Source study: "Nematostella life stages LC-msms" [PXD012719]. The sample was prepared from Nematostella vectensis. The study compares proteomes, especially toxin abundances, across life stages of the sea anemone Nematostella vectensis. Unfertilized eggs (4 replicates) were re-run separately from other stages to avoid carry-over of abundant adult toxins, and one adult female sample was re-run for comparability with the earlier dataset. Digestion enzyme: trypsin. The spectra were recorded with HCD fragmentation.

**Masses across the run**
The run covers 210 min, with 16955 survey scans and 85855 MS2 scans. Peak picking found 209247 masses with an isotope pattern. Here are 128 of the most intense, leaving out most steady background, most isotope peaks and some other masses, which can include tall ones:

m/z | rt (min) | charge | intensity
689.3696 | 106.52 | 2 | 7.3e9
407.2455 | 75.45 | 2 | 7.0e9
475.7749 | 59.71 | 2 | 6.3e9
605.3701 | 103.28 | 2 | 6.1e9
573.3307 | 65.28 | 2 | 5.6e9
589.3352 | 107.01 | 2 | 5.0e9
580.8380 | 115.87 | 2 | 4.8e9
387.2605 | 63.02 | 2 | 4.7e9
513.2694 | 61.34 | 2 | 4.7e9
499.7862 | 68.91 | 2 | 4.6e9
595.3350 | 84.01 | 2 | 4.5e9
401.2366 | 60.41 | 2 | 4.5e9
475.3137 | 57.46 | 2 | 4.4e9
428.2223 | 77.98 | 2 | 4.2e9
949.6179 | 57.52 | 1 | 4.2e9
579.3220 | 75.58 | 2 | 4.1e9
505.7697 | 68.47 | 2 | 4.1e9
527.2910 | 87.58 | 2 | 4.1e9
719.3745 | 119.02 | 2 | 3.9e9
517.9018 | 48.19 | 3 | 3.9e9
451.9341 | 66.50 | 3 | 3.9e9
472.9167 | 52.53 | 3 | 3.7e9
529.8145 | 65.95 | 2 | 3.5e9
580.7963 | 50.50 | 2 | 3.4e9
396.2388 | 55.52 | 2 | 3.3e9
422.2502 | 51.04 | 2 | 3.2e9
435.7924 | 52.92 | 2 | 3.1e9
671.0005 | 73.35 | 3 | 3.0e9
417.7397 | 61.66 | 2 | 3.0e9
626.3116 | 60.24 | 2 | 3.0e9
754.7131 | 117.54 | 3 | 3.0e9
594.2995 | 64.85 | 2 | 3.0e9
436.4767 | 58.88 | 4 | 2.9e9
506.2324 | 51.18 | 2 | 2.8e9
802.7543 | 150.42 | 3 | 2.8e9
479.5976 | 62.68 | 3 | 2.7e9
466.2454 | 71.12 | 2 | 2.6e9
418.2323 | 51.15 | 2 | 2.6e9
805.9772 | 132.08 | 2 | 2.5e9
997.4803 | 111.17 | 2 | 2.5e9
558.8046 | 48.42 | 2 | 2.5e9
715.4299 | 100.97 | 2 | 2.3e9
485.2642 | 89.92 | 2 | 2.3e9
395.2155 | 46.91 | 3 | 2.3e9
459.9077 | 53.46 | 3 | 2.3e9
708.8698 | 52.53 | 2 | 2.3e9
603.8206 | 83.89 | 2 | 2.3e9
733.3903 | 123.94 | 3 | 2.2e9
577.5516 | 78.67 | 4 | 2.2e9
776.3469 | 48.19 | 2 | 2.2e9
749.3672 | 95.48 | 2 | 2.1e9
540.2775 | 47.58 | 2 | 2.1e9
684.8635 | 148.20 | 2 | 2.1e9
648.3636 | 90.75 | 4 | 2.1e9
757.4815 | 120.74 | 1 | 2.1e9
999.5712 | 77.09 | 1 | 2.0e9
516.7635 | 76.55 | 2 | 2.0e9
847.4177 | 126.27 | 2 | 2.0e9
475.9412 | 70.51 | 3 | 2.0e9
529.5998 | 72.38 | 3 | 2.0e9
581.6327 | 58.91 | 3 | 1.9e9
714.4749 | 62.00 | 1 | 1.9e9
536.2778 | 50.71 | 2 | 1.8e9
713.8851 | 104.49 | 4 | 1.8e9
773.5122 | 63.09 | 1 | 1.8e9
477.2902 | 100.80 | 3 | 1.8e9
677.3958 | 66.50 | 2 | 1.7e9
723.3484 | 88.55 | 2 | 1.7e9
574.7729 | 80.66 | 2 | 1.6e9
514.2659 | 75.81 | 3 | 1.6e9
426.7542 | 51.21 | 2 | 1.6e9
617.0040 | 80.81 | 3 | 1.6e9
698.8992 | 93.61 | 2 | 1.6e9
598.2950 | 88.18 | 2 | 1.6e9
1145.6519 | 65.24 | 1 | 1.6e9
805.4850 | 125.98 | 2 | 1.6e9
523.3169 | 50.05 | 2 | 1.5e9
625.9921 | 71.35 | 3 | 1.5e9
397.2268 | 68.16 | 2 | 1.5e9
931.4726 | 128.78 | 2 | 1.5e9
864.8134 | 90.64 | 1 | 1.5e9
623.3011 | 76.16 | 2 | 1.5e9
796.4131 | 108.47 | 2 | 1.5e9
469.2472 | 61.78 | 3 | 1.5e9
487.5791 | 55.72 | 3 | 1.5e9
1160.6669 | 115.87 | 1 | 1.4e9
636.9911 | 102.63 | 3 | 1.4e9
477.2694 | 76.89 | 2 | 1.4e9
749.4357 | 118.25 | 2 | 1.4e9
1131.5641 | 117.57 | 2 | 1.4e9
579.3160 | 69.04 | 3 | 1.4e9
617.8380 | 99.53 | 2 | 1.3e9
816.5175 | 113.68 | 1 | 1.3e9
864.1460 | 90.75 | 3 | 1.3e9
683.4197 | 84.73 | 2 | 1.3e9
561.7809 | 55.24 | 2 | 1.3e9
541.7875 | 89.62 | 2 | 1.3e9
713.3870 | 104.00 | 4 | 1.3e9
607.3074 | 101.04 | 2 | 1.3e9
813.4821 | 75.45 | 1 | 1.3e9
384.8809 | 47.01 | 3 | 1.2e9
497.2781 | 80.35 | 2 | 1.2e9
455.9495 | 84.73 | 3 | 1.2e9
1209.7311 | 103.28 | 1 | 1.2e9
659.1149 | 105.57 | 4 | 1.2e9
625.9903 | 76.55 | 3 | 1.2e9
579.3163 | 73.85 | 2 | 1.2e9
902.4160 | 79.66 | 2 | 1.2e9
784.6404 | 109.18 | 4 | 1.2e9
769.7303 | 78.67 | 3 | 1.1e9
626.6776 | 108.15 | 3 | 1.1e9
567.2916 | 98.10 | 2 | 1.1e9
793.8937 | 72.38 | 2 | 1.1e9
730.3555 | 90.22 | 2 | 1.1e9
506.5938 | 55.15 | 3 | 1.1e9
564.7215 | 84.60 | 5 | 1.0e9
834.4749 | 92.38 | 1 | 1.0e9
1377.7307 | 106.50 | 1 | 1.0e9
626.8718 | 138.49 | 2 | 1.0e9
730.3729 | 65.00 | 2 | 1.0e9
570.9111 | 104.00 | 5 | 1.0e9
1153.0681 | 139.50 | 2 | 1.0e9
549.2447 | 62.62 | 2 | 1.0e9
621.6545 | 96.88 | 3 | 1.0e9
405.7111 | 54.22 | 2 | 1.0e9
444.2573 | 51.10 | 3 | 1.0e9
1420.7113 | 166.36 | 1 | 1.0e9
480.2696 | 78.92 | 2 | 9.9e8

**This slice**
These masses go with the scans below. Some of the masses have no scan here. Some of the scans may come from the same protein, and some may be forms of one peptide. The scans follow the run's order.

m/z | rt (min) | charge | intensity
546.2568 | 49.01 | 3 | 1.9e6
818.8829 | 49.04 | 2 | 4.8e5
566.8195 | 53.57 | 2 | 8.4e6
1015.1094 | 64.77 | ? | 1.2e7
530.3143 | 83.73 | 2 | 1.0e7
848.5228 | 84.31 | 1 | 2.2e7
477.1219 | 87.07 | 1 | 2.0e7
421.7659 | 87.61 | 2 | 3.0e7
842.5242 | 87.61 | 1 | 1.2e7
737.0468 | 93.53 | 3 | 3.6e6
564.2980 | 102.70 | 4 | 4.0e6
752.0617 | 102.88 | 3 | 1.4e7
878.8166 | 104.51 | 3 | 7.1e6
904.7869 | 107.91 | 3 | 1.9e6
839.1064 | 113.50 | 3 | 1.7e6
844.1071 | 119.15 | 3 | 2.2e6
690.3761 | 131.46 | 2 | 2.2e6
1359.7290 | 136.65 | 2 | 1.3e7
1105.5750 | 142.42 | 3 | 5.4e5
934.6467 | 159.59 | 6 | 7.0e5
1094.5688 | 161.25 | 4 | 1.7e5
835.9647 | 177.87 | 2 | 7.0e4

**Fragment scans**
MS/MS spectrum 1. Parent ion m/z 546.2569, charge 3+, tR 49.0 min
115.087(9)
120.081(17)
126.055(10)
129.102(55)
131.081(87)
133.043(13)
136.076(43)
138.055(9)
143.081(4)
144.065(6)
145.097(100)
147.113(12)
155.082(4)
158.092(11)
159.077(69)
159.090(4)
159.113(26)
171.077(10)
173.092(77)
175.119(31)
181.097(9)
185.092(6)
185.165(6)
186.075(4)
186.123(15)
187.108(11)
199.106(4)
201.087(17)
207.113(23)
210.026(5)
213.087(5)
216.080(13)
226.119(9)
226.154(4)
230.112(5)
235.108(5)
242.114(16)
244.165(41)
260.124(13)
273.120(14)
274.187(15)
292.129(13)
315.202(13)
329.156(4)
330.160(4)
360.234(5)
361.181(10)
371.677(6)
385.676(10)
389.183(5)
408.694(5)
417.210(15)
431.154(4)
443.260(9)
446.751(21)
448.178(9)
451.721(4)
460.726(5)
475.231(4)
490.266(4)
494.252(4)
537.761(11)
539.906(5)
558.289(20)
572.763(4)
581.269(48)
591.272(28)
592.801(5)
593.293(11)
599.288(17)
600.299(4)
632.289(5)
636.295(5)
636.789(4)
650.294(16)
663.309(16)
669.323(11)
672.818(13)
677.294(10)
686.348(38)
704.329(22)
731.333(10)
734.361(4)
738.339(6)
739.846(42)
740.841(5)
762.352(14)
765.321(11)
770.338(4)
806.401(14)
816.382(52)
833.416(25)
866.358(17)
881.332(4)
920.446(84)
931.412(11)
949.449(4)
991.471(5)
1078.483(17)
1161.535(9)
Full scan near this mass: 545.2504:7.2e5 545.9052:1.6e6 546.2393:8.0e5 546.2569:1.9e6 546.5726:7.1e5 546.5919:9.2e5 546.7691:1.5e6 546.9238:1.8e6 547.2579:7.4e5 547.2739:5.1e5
Sequence: SAAGSGKFDPQTEADR
Certainty: high
Protein: 3'(2'),5'-bisphosphate nucleotidase 1 (NEMVEDRAFT_v1g210710, A7SDS6)
Peak identities:
y1 175.12
y3 361.18
y3^2 181.10
y5 591.27
y7 816.38
y7^2 408.69
y8 931.41
y9 1078.48
y13^2 704.33
y14^2 739.85
b2 159.08
b3 230.11
y1-NH3 158.09
y2-NH3 273.12
y14-NH3^2 731.33
a2 131.08
Imm-F 120.08
Likely also present: TASFQDQAPK (2+, m/z 546.77): y1 147.11, b2 173.09, y2 244.17, b3 260.12, y3 315.20, y4 443.26, y5 558.29, y6 686.35, y7 833.42, y8 920.45

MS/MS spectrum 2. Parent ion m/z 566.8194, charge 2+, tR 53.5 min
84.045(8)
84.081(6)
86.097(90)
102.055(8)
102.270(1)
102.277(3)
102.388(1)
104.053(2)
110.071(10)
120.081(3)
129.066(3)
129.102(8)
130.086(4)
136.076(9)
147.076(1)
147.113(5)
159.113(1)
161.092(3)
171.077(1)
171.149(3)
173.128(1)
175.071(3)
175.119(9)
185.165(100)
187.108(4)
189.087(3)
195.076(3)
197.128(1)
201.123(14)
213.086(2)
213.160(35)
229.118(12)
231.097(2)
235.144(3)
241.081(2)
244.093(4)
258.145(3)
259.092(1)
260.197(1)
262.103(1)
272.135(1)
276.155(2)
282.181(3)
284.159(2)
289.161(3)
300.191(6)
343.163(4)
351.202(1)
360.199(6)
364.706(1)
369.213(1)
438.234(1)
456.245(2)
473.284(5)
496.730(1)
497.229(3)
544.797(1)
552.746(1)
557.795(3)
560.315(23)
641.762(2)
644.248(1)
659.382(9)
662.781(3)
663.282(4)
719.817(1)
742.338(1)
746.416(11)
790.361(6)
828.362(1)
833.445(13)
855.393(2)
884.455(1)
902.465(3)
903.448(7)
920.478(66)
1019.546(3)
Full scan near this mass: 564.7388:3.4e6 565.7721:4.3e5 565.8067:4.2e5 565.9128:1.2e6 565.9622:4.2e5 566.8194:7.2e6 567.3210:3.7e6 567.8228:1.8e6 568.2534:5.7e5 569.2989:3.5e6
Sequence: LVSSSVSIANR
Certainty: high
Protein: 3'(2'),5'-bisphosphate nucleotidase 1 (NEMVEDRAFT_v1g210710, A7SDS6)
Peak identities:
y1 175.12
y2 289.16
y3 360.20
y4 473.28
y5 560.32
y6 659.38
y7 746.42
y8 833.45
y9 920.48
y10 1019.55
b2 213.16
b3 300.19
y2-NH3 272.14
y7-H2O^2 364.71
y9-H2O 902.47
y9-NH3 903.45
b3-H2O 282.18
b4-H2O 369.21
b5-H2O 456.25
a2 185.17
internal SS-CO 147.08
internal VS-CO 159.11
internal SI-CO 173.13
internal SS 175.07
internal VS 187.11
internal SI 201.12
internal SSS-H2O 244.09
internal SSS 262.10
Imm-L/I 86.10

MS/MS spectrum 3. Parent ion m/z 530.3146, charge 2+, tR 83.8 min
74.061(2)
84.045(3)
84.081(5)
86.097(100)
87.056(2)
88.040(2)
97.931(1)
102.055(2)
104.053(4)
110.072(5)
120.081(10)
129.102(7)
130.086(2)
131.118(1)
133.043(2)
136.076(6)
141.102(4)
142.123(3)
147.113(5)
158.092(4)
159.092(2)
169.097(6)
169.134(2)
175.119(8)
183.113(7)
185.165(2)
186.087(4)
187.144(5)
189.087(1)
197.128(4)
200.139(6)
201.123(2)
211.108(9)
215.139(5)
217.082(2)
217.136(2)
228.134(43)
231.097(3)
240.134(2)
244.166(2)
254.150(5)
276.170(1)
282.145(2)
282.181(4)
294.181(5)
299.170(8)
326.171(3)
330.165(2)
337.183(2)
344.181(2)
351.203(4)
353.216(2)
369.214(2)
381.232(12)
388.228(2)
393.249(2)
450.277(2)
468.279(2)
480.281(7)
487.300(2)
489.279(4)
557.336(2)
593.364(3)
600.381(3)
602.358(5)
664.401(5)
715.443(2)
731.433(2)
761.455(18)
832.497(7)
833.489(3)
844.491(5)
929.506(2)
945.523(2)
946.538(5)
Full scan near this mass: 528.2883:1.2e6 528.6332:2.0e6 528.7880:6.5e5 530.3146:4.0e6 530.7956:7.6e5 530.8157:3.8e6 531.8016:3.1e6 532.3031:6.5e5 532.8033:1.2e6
Sequence: INAPAISVFK
Certainty: high
Protein: Thioredoxin domain-containing protein (NEMVEDRAFT_v1g242699, A7S406)
Peak identities:
y1 147.11
y2 294.18
y3 393.25
y4 480.28
y5 593.36
y6 664.40
y7 761.46
y7^2 381.23
y8 832.50
y9 946.54
b2 228.13
b3 299.17
y1-H2O 129.10
y1-NH3 130.09
y2-H2O 276.17
y9-NH3 929.51
b2-NH3 211.11
b3-NH3 282.15
a2 200.14
internal AP-CO 141.10
internal NA-CO 158.09
internal AP 169.10
internal IS-H2O 183.11
internal NA 186.09
internal IS 201.12
internal APA 240.13
internal PAI 282.18
internal APAI 353.22
internal PAIS 369.21
internal PAISV 468.28
Imm-K-NH3 84.08
Imm-L/I 86.10
Imm-N 87.06
Imm-F 120.08
Likely also present: TDLMIVNVR (2+, m/z 530.79): y1 175.12, b2 217.08, b3 330.17, y3 388.23, y4 487.30, y5 600.38

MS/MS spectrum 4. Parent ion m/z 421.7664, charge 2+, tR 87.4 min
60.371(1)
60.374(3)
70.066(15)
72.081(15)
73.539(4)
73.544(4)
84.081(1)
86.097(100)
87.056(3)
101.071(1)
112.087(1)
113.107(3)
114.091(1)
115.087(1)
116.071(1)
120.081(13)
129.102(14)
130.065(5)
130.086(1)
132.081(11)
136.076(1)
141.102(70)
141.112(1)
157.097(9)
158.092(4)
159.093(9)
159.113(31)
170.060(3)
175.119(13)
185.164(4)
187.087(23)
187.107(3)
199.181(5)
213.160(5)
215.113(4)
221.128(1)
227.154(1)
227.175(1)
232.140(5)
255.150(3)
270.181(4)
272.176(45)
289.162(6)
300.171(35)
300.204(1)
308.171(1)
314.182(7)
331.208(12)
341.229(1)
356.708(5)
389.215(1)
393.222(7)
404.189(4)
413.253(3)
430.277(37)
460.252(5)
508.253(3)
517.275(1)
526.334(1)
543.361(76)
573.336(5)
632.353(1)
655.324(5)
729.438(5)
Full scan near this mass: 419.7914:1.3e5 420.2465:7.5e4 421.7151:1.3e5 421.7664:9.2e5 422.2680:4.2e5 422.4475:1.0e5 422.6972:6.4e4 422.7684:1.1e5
Sequence: WLLVVGR
Certainty: high
Protein: Major facilitator superfamily (MFS) profile domain-containing protein (NEMVEDRAFT_v1g170798, A7SHW3)
Peak identities:
y1 175.12
y2 232.14
y3 331.21
y4 430.28
y5 543.36
b2 300.17
b3 413.25
y1-NH3 158.09
y2-NH3 215.11
y3-NH3 314.18
y5-NH3 526.33
a2 272.18
internal VG-CO 129.10
internal VG 157.10
internal LV-CO 185.16
internal LL-CO 199.18
internal LV 213.16
internal LL 227.18
Imm-V 72.08
Imm-L/I 86.10
Imm-R-NH3 112.09
Imm-W 159.09

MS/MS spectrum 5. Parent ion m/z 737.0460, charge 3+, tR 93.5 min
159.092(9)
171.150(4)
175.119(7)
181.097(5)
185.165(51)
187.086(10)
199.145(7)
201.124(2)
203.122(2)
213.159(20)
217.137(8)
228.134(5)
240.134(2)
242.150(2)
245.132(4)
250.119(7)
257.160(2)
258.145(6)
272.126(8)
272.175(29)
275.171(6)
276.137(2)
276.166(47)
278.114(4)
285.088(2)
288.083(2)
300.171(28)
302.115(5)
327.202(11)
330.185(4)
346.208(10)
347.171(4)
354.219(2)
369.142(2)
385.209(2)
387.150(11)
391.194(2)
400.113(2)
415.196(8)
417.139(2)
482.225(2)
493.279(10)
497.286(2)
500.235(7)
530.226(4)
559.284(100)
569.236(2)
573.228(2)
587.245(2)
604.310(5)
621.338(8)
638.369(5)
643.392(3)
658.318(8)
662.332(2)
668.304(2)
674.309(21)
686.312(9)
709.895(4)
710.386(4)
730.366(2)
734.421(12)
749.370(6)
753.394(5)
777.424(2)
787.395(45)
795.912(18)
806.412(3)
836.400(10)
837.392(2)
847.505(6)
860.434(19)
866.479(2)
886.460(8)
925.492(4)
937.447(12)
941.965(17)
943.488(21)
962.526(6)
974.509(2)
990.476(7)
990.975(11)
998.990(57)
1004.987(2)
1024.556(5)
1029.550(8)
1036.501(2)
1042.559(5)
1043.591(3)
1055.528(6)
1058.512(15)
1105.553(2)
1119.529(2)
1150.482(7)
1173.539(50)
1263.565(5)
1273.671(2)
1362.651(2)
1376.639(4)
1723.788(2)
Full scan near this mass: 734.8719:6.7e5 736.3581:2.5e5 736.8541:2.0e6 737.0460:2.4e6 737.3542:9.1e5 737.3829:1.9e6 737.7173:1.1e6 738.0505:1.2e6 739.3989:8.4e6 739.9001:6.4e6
Sequence: VINYEGDRTAQDIIQFAQK
Certainty: high
Protein: Thioredoxin domain-containing protein (NEMVEDRAFT_v1g242699, A7S406)
Peak identities:
y2 275.17
y3 346.21
y4 493.28
y5 621.34
y6 734.42
y7 847.51
y8 962.53
y12^2 709.90
y14^2 795.91
y15^2 860.43
y16^2 941.97
y17^2 998.99
y18^2 1055.53
b2 213.16
b3 327.20
b10 1119.53
y2-H2O 257.16
y2-NH3 258.15
y5-NH3 604.31
y14-NH3^2 787.40
y17-NH3^2 990.48
b6-H2O 658.32
a2 185.17
internal QFA 347.17
internal INY 391.19
y17-NH3^2 isotope 990.98

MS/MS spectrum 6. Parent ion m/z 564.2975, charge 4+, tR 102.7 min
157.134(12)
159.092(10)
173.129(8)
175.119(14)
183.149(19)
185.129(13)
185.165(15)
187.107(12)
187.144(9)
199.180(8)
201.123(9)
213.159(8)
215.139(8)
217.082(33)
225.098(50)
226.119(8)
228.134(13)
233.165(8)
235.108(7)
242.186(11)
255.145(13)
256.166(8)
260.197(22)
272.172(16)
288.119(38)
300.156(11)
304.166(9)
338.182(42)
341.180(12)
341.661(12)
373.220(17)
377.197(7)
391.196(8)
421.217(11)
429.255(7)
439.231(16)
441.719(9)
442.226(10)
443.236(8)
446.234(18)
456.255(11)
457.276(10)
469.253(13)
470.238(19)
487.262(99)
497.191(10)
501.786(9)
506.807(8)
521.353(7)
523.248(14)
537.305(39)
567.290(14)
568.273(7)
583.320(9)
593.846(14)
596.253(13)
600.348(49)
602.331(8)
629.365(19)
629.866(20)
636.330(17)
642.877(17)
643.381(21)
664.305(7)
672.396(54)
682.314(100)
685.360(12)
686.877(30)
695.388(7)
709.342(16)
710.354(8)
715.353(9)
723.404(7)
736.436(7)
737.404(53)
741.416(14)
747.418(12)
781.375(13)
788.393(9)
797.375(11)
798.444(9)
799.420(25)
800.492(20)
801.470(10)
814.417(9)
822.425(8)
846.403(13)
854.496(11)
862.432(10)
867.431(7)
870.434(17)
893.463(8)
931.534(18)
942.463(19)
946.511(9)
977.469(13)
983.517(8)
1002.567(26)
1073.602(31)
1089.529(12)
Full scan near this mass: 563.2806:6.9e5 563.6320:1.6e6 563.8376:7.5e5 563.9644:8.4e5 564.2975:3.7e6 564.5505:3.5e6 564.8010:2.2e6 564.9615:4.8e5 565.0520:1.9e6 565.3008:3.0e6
Sequence: SHLTQDVTDAIAAMKPESVLK
Certainty: high
Protein: 3'(2'),5'-bisphosphate nucleotidase 1 (NEMVEDRAFT_v1g210710, A7SDS6)
Peak identities:
y2 260.20
y6 672.40
y7 800.49
y8 931.53
y9 1002.57
y9^2 501.79
y10 1073.60
y10^2 537.31
y11^2 593.85
y12^2 629.37
y13^2 686.88
y14^2 737.40
b2 225.10
b3 338.18
b4 439.23
b5 567.29
b6 682.31
b6^2 341.66
b7^2 391.20
b8^2 441.72
y2-H2O 242.19
y4-NH3^2 215.14
b4-H2O 421.22
b6-H2O 664.31
internal AIA 256.17
internal TDA 288.12
internal DAI 300.16
y12^2 isotope 629.87

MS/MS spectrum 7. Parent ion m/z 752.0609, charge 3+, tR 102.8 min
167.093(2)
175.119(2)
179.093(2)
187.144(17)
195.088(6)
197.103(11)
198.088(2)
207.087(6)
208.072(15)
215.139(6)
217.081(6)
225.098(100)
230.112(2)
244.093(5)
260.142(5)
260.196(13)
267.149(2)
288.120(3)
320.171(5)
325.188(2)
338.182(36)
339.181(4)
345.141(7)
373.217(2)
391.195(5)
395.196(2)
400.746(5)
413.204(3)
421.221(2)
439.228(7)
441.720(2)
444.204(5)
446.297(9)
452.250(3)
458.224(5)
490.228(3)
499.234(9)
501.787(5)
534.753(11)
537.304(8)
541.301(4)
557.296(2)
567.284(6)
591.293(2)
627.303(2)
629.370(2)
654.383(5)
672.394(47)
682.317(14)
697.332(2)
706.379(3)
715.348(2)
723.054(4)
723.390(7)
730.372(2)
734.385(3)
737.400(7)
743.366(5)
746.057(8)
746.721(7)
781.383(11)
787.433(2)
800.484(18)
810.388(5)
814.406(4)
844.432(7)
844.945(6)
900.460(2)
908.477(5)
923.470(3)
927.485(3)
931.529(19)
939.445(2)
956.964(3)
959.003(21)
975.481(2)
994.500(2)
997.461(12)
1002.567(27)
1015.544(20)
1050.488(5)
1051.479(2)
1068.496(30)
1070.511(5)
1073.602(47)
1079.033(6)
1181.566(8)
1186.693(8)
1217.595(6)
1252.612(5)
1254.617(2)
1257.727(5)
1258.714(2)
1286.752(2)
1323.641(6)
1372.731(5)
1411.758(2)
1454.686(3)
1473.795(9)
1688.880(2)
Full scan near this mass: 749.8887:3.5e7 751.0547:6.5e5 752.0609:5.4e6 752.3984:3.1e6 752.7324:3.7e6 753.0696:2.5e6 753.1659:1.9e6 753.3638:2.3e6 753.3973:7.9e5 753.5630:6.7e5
The same neutral mass as scan 6, at another charge and at about the same time. The peaks in common include that scan's y7, y8, y9, y9^2, y10, y10^2, y12^2 and y14^2.
Sequence: SHLTQDVTDAIAAMKPESVLK
Certainty: high
Protein: 3'(2'),5'-bisphosphate nucleotidase 1 (NEMVEDRAFT_v1g210710, A7SDS6)
Peak identities:
y2 260.20
y4 446.30
y6 672.39
y7 800.48
y7^2 400.75
y8 931.53
y9 1002.57
y9^2 501.79
y10 1073.60
y10^2 537.30
y11 1186.69
y12 1257.73
y12^2 629.37
y13 1372.73
y14 1473.80
y14^2 737.40
y17^2 908.48
y18^2 959.00
y19^2 1015.54
y20^3 723.05
b2 225.10
b3 338.18
b4 439.23
b5 567.28
b6 682.32
b7 781.38
b7^2 391.20
b8^2 441.72
b9 997.46
b9^2 499.23
b10 1068.50
b10^2 534.75
b11 1181.57
b11^2 591.29
b12 1252.61
b13 1323.64
b14 1454.69
y4-NH3^2 215.14
y6-H2O 654.38
b2-H2O 207.09
b3-H2O 320.17
b4-H2O 421.22
b9-H2O^2 490.23
b10-H2O 1050.49
b10-NH3 1051.48
b18-H2O^2 939.45
a2 197.10
precursor-H2O^3 746.06
internal TD 217.08
internal TQ 230.11
internal QD 244.09
internal MK 260.14
internal TDA 288.12
internal TQD 345.14
internal PESV 413.20
internal LTQD 458.22
y20^3 isotope 723.39

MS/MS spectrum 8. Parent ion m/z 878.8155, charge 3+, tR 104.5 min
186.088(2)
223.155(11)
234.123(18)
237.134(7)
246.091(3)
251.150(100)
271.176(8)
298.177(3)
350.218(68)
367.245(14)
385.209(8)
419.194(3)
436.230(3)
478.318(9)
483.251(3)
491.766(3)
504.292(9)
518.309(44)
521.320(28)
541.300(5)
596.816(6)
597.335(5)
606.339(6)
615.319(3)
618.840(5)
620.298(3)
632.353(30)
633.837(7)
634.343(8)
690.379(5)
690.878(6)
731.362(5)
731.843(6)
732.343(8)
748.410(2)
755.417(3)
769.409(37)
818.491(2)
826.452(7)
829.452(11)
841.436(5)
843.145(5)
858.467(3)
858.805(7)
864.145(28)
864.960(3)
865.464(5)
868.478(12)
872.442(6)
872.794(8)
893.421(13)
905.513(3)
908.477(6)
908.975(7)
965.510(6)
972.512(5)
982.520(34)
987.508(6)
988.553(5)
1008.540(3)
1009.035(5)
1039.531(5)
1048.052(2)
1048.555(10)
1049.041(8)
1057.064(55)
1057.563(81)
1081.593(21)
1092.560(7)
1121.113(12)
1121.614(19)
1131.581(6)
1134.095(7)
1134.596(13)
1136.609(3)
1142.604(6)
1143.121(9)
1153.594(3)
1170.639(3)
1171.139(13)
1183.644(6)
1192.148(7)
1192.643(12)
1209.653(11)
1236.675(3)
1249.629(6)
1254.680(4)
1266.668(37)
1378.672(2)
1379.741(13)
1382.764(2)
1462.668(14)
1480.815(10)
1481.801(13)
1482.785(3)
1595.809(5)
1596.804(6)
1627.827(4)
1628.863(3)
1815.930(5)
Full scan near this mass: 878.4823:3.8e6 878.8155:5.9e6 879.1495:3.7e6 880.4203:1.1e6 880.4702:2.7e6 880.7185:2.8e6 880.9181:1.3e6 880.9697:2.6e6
Sequence: none found

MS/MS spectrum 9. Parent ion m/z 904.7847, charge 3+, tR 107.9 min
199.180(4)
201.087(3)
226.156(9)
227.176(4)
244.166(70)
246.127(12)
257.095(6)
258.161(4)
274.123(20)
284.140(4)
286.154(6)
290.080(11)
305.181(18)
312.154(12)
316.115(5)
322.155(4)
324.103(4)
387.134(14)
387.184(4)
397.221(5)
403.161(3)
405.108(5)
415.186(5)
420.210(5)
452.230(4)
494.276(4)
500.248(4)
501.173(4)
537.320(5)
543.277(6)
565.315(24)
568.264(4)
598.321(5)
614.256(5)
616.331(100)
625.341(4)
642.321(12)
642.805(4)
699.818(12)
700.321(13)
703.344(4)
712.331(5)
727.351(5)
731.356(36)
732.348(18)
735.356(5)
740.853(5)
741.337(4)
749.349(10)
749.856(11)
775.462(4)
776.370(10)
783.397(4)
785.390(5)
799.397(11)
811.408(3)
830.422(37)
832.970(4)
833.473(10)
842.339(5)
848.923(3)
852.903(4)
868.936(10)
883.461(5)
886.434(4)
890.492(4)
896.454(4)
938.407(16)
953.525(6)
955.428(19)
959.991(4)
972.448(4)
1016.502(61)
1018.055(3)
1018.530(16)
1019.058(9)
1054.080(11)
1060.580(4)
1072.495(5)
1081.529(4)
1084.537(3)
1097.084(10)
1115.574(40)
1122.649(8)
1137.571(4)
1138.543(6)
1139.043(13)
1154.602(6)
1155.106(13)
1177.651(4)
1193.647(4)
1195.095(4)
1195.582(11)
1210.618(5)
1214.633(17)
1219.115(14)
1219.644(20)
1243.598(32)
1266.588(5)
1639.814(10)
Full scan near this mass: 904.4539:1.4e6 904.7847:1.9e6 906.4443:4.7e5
Sequence: C(cam)PENLNNIKAEDVVVWVDPVDGTK isolated at M+1
Certainty: high
Protein: 3'(2'),5'-bisphosphate nucleotidase 1 (NEMVEDRAFT_v1g210710, A7SDS6)
Peak identities:
y3 305.18
y4 420.21
y6 616.33
y7 731.36
y8 830.42
y9 1016.50
y10 1115.57
y11 1214.63
b3 387.13
b4 501.17
b5 614.26
b7 842.34
b8 955.43
b12^2 699.82
b13^2 749.35
y6-H2O 598.32
y9-NH3^2 500.25
y20-H2O^2 1097.08
y21-NH3^2 1154.60
y22-NH3^2 1219.12
b8-NH3 938.41
b11-NH3 1266.59
b13-NH3^2 740.85
b20-H2O^2 1137.57
b21-H2O^2 1195.10
b21-NH3^2 1195.58
internal AE 201.09
internal VW-CO 258.16
internal VW 286.15
internal VDP 312.15
internal AED 316.12
b12^2 isotope 700.32
b13^2 isotope 749.86
y21-NH3^2 isotope 1155.11

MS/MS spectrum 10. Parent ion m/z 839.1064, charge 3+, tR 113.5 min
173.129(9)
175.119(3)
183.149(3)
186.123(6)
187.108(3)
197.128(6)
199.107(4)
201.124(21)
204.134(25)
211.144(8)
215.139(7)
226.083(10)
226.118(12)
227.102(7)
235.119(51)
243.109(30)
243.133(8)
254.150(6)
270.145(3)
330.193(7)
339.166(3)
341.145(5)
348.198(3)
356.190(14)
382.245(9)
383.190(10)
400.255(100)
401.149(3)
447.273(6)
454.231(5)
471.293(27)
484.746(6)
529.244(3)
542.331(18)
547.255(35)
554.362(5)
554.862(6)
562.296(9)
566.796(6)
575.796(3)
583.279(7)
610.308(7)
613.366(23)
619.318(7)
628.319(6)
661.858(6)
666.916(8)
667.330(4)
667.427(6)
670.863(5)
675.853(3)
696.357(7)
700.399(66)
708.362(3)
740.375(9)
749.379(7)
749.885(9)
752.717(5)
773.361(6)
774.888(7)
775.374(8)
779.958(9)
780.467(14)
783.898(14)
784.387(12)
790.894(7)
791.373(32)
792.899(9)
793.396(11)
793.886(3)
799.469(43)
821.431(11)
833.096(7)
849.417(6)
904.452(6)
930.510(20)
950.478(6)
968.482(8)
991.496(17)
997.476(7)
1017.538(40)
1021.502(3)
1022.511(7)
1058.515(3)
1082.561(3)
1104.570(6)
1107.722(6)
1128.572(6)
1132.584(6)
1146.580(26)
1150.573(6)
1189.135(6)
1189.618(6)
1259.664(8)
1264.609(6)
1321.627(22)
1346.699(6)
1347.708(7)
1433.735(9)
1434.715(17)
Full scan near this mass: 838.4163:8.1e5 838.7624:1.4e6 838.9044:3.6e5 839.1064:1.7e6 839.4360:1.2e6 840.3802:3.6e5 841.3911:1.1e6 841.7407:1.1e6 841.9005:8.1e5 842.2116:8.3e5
Sequence: HPLVDKYDLSSLESMVSAAAPVGK isolated at M+1
Certainty: high
Protein: Luciferin 4-monooxygenase (NEMVEDRAFT_v1g194945, A7SZA8)
Peak identities:
y2 204.13
y4 400.26
y5 471.29
y6 542.33
y7 613.37
y8 700.40
y9 799.47
y10 930.51
y11 1017.54
y12 1146.58
y13 1259.66
y14 1346.70
y15 1433.74
y23^2 1189.14
b2 235.12
b3 348.20
b4 447.27
b5 562.30
b8 968.48
b8^2 484.75
b11^2 628.32
b13^2 749.38
b14^2 792.90
b19^2 1022.51
y2-H2O 186.12
y2-NH3 187.11
y4-H2O 382.25
y12-H2O 1128.57
y15-H2O^2 708.36
y18-NH3^2 904.45
b3-H2O 330.19
b8-H2O 950.48
b10-H2O^2 575.80
b11-H2O^2 619.32
b12-H2O^2 675.85
b13-H2O^2 740.38
b14-H2O^2 783.90
b14-NH3^2 784.39
b15-H2O^2 849.42
precursor-NH3^3 833.10
internal LS-CO 173.13
internal PL-CO 183.15
internal PV 197.13
internal LS 201.12
internal PL 211.14
internal LE-CO 215.14
internal LE 243.13
internal PVG 254.15
b13^2 isotope 749.89
b14^2 isotope 793.40
y14 isotope 1347.71

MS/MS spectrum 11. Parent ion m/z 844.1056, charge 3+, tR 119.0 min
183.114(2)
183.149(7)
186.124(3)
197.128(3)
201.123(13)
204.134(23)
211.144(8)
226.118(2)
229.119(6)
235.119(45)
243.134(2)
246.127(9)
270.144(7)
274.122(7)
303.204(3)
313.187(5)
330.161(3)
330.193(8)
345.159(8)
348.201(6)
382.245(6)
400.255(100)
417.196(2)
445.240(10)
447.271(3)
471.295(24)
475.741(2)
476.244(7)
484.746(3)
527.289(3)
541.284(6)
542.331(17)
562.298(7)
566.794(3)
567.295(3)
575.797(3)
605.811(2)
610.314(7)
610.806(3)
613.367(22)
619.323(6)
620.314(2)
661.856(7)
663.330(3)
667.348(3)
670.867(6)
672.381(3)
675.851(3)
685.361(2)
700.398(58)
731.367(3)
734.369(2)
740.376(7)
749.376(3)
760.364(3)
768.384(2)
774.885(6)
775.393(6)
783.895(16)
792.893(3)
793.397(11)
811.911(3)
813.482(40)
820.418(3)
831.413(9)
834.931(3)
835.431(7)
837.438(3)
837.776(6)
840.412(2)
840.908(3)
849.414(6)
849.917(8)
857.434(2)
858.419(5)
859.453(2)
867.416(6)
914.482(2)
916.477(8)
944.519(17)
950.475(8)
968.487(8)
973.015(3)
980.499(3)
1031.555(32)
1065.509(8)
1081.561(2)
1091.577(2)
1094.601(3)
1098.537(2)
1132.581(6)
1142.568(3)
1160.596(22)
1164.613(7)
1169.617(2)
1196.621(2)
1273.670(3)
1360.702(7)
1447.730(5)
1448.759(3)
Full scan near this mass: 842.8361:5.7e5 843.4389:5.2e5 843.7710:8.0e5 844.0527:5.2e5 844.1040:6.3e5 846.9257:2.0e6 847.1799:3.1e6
Sequence: HPLVDKYDLSSLESM(ox)VSAAAPVGK
Certainty: fairly high
Protein: Luciferin 4-monooxygenase (NEMVEDRAFT_v1g194945, A7SZA8)
Peak identities:
y2 204.13
y3 303.20
y4 400.26
y5 471.30
y6 542.33
y7 613.37
y8 700.40
b2 235.12
b3 348.20
b4 447.27
b5 562.30
b8 968.49
b8^2 484.75
b9 1081.56
b9^2 541.28
b13^2 749.38
b14^2 792.89
y2-H2O 186.12
y4-H2O 382.25
b3-H2O 330.19
b6-H2O 672.38
b7-H2O 835.43
b8-H2O 950.48
b8-H2O^2 475.74
b10-H2O^2 575.80
b11-H2O^2 619.32
b12-H2O^2 675.85
b13-H2O^2 740.38
b14-H2O^2 783.90
internal LS-H2O 183.11
internal PL-CO 183.15
internal PV 197.13
internal LS 201.12
internal PL 211.14
internal DL 229.12
internal LE 243.13
internal SSLE 417.20

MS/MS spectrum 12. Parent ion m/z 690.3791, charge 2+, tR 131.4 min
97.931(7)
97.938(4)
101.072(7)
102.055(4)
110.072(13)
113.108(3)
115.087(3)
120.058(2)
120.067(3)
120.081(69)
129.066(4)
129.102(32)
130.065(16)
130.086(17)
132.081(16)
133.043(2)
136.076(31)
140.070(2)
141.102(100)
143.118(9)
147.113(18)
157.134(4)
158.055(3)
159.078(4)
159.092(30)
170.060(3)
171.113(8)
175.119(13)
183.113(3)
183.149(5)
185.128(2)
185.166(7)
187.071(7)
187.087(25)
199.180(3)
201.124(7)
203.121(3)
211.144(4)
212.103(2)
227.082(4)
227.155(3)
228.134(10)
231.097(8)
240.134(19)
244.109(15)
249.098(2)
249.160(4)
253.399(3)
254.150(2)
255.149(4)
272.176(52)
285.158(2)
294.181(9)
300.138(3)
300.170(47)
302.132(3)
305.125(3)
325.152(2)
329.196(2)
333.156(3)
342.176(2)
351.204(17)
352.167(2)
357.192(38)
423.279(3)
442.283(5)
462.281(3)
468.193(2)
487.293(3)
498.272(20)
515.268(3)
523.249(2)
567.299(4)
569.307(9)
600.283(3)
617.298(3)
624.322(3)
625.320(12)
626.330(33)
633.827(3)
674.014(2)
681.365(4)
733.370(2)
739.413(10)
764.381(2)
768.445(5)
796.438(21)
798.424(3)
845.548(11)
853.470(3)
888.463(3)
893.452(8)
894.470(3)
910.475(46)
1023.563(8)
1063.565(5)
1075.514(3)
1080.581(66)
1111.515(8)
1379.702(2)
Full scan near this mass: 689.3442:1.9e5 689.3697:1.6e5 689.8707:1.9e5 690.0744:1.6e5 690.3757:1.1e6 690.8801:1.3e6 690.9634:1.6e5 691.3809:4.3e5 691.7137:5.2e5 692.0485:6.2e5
Sequence: LWGINGLGAFGFK
Certainty: high
Protein: 3'(2'),5'-bisphosphate nucleotidase 1 (NEMVEDRAFT_v1g210710, A7SDS6)
Peak identities:
y1 147.11
y2 294.18
y3 351.20
y4 498.27
y5 569.31
y6 626.33
y7 739.41
y8 796.44
y9 910.48
y10 1023.56
y11 1080.58
y12^2 633.83
b2 300.17
b3 357.19
y1-H2O 129.10
y1-NH3 130.09
y9-NH3 893.45
y11-NH3 1063.57
y12-NH3^2 625.32
b5-NH3 567.30
a2 272.18
a3 329.20
precursor-H2O^2 681.37
internal GA-CO 101.07
internal GA 129.07
internal GI-CO 143.12
internal GI 171.11
internal IN 228.13
internal WG 244.11
internal GIN 285.16
internal GAFG 333.16
internal GING 342.18
internal FGF 352.17
Imm-F 120.08
Imm-W 159.09

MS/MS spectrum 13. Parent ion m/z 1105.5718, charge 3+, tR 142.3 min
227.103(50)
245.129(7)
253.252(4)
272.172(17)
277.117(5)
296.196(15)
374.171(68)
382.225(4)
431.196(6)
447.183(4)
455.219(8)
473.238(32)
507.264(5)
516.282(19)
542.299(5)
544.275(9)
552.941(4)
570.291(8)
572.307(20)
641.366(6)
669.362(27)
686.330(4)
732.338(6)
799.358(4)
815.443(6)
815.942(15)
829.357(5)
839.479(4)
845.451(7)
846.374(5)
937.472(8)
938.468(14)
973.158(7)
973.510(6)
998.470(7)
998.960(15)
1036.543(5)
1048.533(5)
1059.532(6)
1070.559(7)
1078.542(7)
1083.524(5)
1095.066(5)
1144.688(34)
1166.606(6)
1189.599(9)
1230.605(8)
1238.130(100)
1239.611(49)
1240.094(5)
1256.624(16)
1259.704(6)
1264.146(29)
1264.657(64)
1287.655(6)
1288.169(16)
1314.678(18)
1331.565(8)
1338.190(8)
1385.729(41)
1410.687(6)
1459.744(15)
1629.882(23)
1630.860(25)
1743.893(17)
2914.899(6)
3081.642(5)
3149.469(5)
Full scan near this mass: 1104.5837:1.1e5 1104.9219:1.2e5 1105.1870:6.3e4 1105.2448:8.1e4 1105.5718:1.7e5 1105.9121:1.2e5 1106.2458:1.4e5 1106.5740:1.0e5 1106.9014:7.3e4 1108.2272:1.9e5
Sequence: GIPEFPVVPGYEWVNPC(cam)LDPNKLAYIGLR isolated at M+1
Certainty: fairly high
Protein: Arginase (NEMVEDRAFT_v1g241846, A7RZV8)
Peak identities:
y10 1144.69
y11 1259.70
y14 1629.88
y14^2 815.44
y15 1743.89
y20^2 1189.60
y21^2 1238.13
y22^2 1287.66
y24^2 1385.73
y27^3 1048.53
b5 544.28
b8 839.48
y18-H2O^2 1070.56
b24-H2O^2 1338.19
a5 516.28
internal PVV 296.20
internal PEF 374.17
internal EFPV 473.24
internal PEFPV 570.29
internal PEFPVV 669.36
internal PGYEWV 732.34
y14^2 isotope 815.94

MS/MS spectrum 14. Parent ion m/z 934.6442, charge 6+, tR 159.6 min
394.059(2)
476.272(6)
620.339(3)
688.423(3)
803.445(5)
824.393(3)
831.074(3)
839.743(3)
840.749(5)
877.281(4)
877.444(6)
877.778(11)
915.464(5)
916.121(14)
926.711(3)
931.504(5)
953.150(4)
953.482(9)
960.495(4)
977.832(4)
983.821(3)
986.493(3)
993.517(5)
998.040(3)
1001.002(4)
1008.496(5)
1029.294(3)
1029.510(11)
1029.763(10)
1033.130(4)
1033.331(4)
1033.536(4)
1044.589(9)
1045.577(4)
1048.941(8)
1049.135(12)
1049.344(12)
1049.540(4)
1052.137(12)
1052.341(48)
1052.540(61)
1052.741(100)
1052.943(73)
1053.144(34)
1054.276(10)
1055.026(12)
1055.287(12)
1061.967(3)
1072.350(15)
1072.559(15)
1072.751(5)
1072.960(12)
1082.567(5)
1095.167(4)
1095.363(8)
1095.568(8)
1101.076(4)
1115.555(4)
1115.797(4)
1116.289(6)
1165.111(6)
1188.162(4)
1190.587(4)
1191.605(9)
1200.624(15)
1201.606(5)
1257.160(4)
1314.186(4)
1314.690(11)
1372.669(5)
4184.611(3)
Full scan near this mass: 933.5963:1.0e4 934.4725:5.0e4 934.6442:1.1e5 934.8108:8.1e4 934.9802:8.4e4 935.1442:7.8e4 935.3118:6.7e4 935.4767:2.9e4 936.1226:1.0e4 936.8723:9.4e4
Sequence: unassigned

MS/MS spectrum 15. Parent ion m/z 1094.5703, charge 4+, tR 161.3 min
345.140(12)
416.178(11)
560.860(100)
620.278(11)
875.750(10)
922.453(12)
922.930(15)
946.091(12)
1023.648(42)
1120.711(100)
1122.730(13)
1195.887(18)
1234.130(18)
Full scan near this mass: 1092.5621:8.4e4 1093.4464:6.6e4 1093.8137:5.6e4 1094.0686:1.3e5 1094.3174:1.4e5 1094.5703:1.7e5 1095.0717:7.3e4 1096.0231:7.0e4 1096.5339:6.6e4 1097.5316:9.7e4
Sequence: TENAPFWQLLNIFAFGTYTDYKDNMGTLPPLTPVQIKK isolated at M+3
Certainty: low
Protein: PCI domain-containing protein (NEMVEDRAFT_v1g244366, A7SCT7), if the peptide is right
Peak identities:
y9 1023.65
y10 1120.71
y10^2 560.86
b3 345.14
b4 416.18

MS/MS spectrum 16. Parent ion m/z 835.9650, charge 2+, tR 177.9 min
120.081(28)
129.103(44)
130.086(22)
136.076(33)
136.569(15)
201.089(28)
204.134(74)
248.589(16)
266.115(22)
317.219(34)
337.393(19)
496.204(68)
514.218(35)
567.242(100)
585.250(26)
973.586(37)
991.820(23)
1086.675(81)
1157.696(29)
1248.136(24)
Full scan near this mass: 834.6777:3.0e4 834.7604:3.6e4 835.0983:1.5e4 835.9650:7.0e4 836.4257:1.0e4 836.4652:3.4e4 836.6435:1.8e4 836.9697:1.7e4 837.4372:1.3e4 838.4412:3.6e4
Sequence: (pyro)-QTAETALSLLETLLGK
Certainty: fairly high
Protein: Arginase (NEMVEDRAFT_v1g241846, A7RZV8)
Peak identities:
y2 204.13
y3 317.22
y9 973.59
y10 1086.68
y11 1157.70
b5 514.22
b6 585.25
y1-H2O 129.10
y1-NH3 130.09
b3-H2O 266.12
b5-H2O 496.20
b6-H2O 567.24
internal AE 201.09

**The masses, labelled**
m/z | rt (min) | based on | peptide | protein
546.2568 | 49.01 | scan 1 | SAAGSGKFDPQTEADR | 3'(2'),5'-bisphosphate nucleotidase 1 (A7SDS6)
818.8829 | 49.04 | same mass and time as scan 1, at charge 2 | SAAGSGKFDPQTEADR | 3'(2'),5'-bisphosphate nucleotidase 1 (A7SDS6)
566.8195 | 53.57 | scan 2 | LVSSSVSIANR | 3'(2'),5'-bisphosphate nucleotidase 1 (A7SDS6)
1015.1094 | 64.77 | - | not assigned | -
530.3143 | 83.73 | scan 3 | INAPAISVFK | Thioredoxin domain-containing protein (A7S406)
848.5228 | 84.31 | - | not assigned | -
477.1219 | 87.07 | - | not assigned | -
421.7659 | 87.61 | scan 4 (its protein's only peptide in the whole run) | WLLVVGR | Major facilitator superfamily (MFS) profile domain-containing protein (A7SHW3) (rests on one peptide)
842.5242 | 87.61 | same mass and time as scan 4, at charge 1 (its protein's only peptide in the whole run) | WLLVVGR | Major facilitator superfamily (MFS) profile domain-containing protein (A7SHW3) (rests on one peptide)
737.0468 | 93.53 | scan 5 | VINYEGDRTAQDIIQFAQK | Thioredoxin domain-containing protein (A7S406)
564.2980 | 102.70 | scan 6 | SHLTQDVTDAIAAMKPESVLK | 3'(2'),5'-bisphosphate nucleotidase 1 (A7SDS6)
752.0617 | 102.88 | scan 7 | SHLTQDVTDAIAAMKPESVLK | 3'(2'),5'-bisphosphate nucleotidase 1 (A7SDS6)
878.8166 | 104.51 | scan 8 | not assigned | -
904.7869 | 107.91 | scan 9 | C(cam)PENLNNIKAEDVVVWVDPVDGTK isolated at M+1 | 3'(2'),5'-bisphosphate nucleotidase 1 (A7SDS6)
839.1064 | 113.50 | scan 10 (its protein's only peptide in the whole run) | HPLVDKYDLSSLESMVSAAAPVGK isolated at M+1 | Luciferin 4-monooxygenase (A7SZA8) (rests on one peptide)
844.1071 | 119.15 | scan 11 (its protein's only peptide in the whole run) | HPLVDKYDLSSLESM(ox)VSAAAPVGK | Luciferin 4-monooxygenase (A7SZA8) (rests on one peptide)
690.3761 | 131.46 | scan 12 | LWGINGLGAFGFK | 3'(2'),5'-bisphosphate nucleotidase 1 (A7SDS6)
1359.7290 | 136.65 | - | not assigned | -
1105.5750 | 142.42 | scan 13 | GIPEFPVVPGYEWVNPC(cam)LDPNKLAYIGLR isolated at M+1 | Arginase (A7RZV8)
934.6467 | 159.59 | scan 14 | not assigned | -
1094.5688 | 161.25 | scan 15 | TENAPFWQLLNIFAFGTYTDYKDNMGTLPPLTPVQIKK isolated at M+3 (uncertain) | PCI domain-containing protein (A7SCT7), if the peptide is right
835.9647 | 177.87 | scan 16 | (pyro)-QTAETALSLLETLLGK | Arginase (A7RZV8)

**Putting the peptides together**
- Scans 1, 2, 6, 7, 9 and 12: 5 peptides of 3'(2'),5'-bisphosphate nucleotidase 1 (NEMVEDRAFT_v1g210710, A7SDS6). These scans cover residues 11-21, 41-56, 105-128, 175-187 and 203-223 of its 319 residues.
- Scans 3 and 5: 2 peptides of Thioredoxin domain-containing protein (NEMVEDRAFT_v1g242699, A7S406). These scans cover residues 107-125 and 194-203 of its 267 residues.
- Scans 13 and 16: 2 peptides of Arginase (NEMVEDRAFT_v1g241846, A7RZV8). These scans cover residues 170-198 and 309-324 of its 345 residues.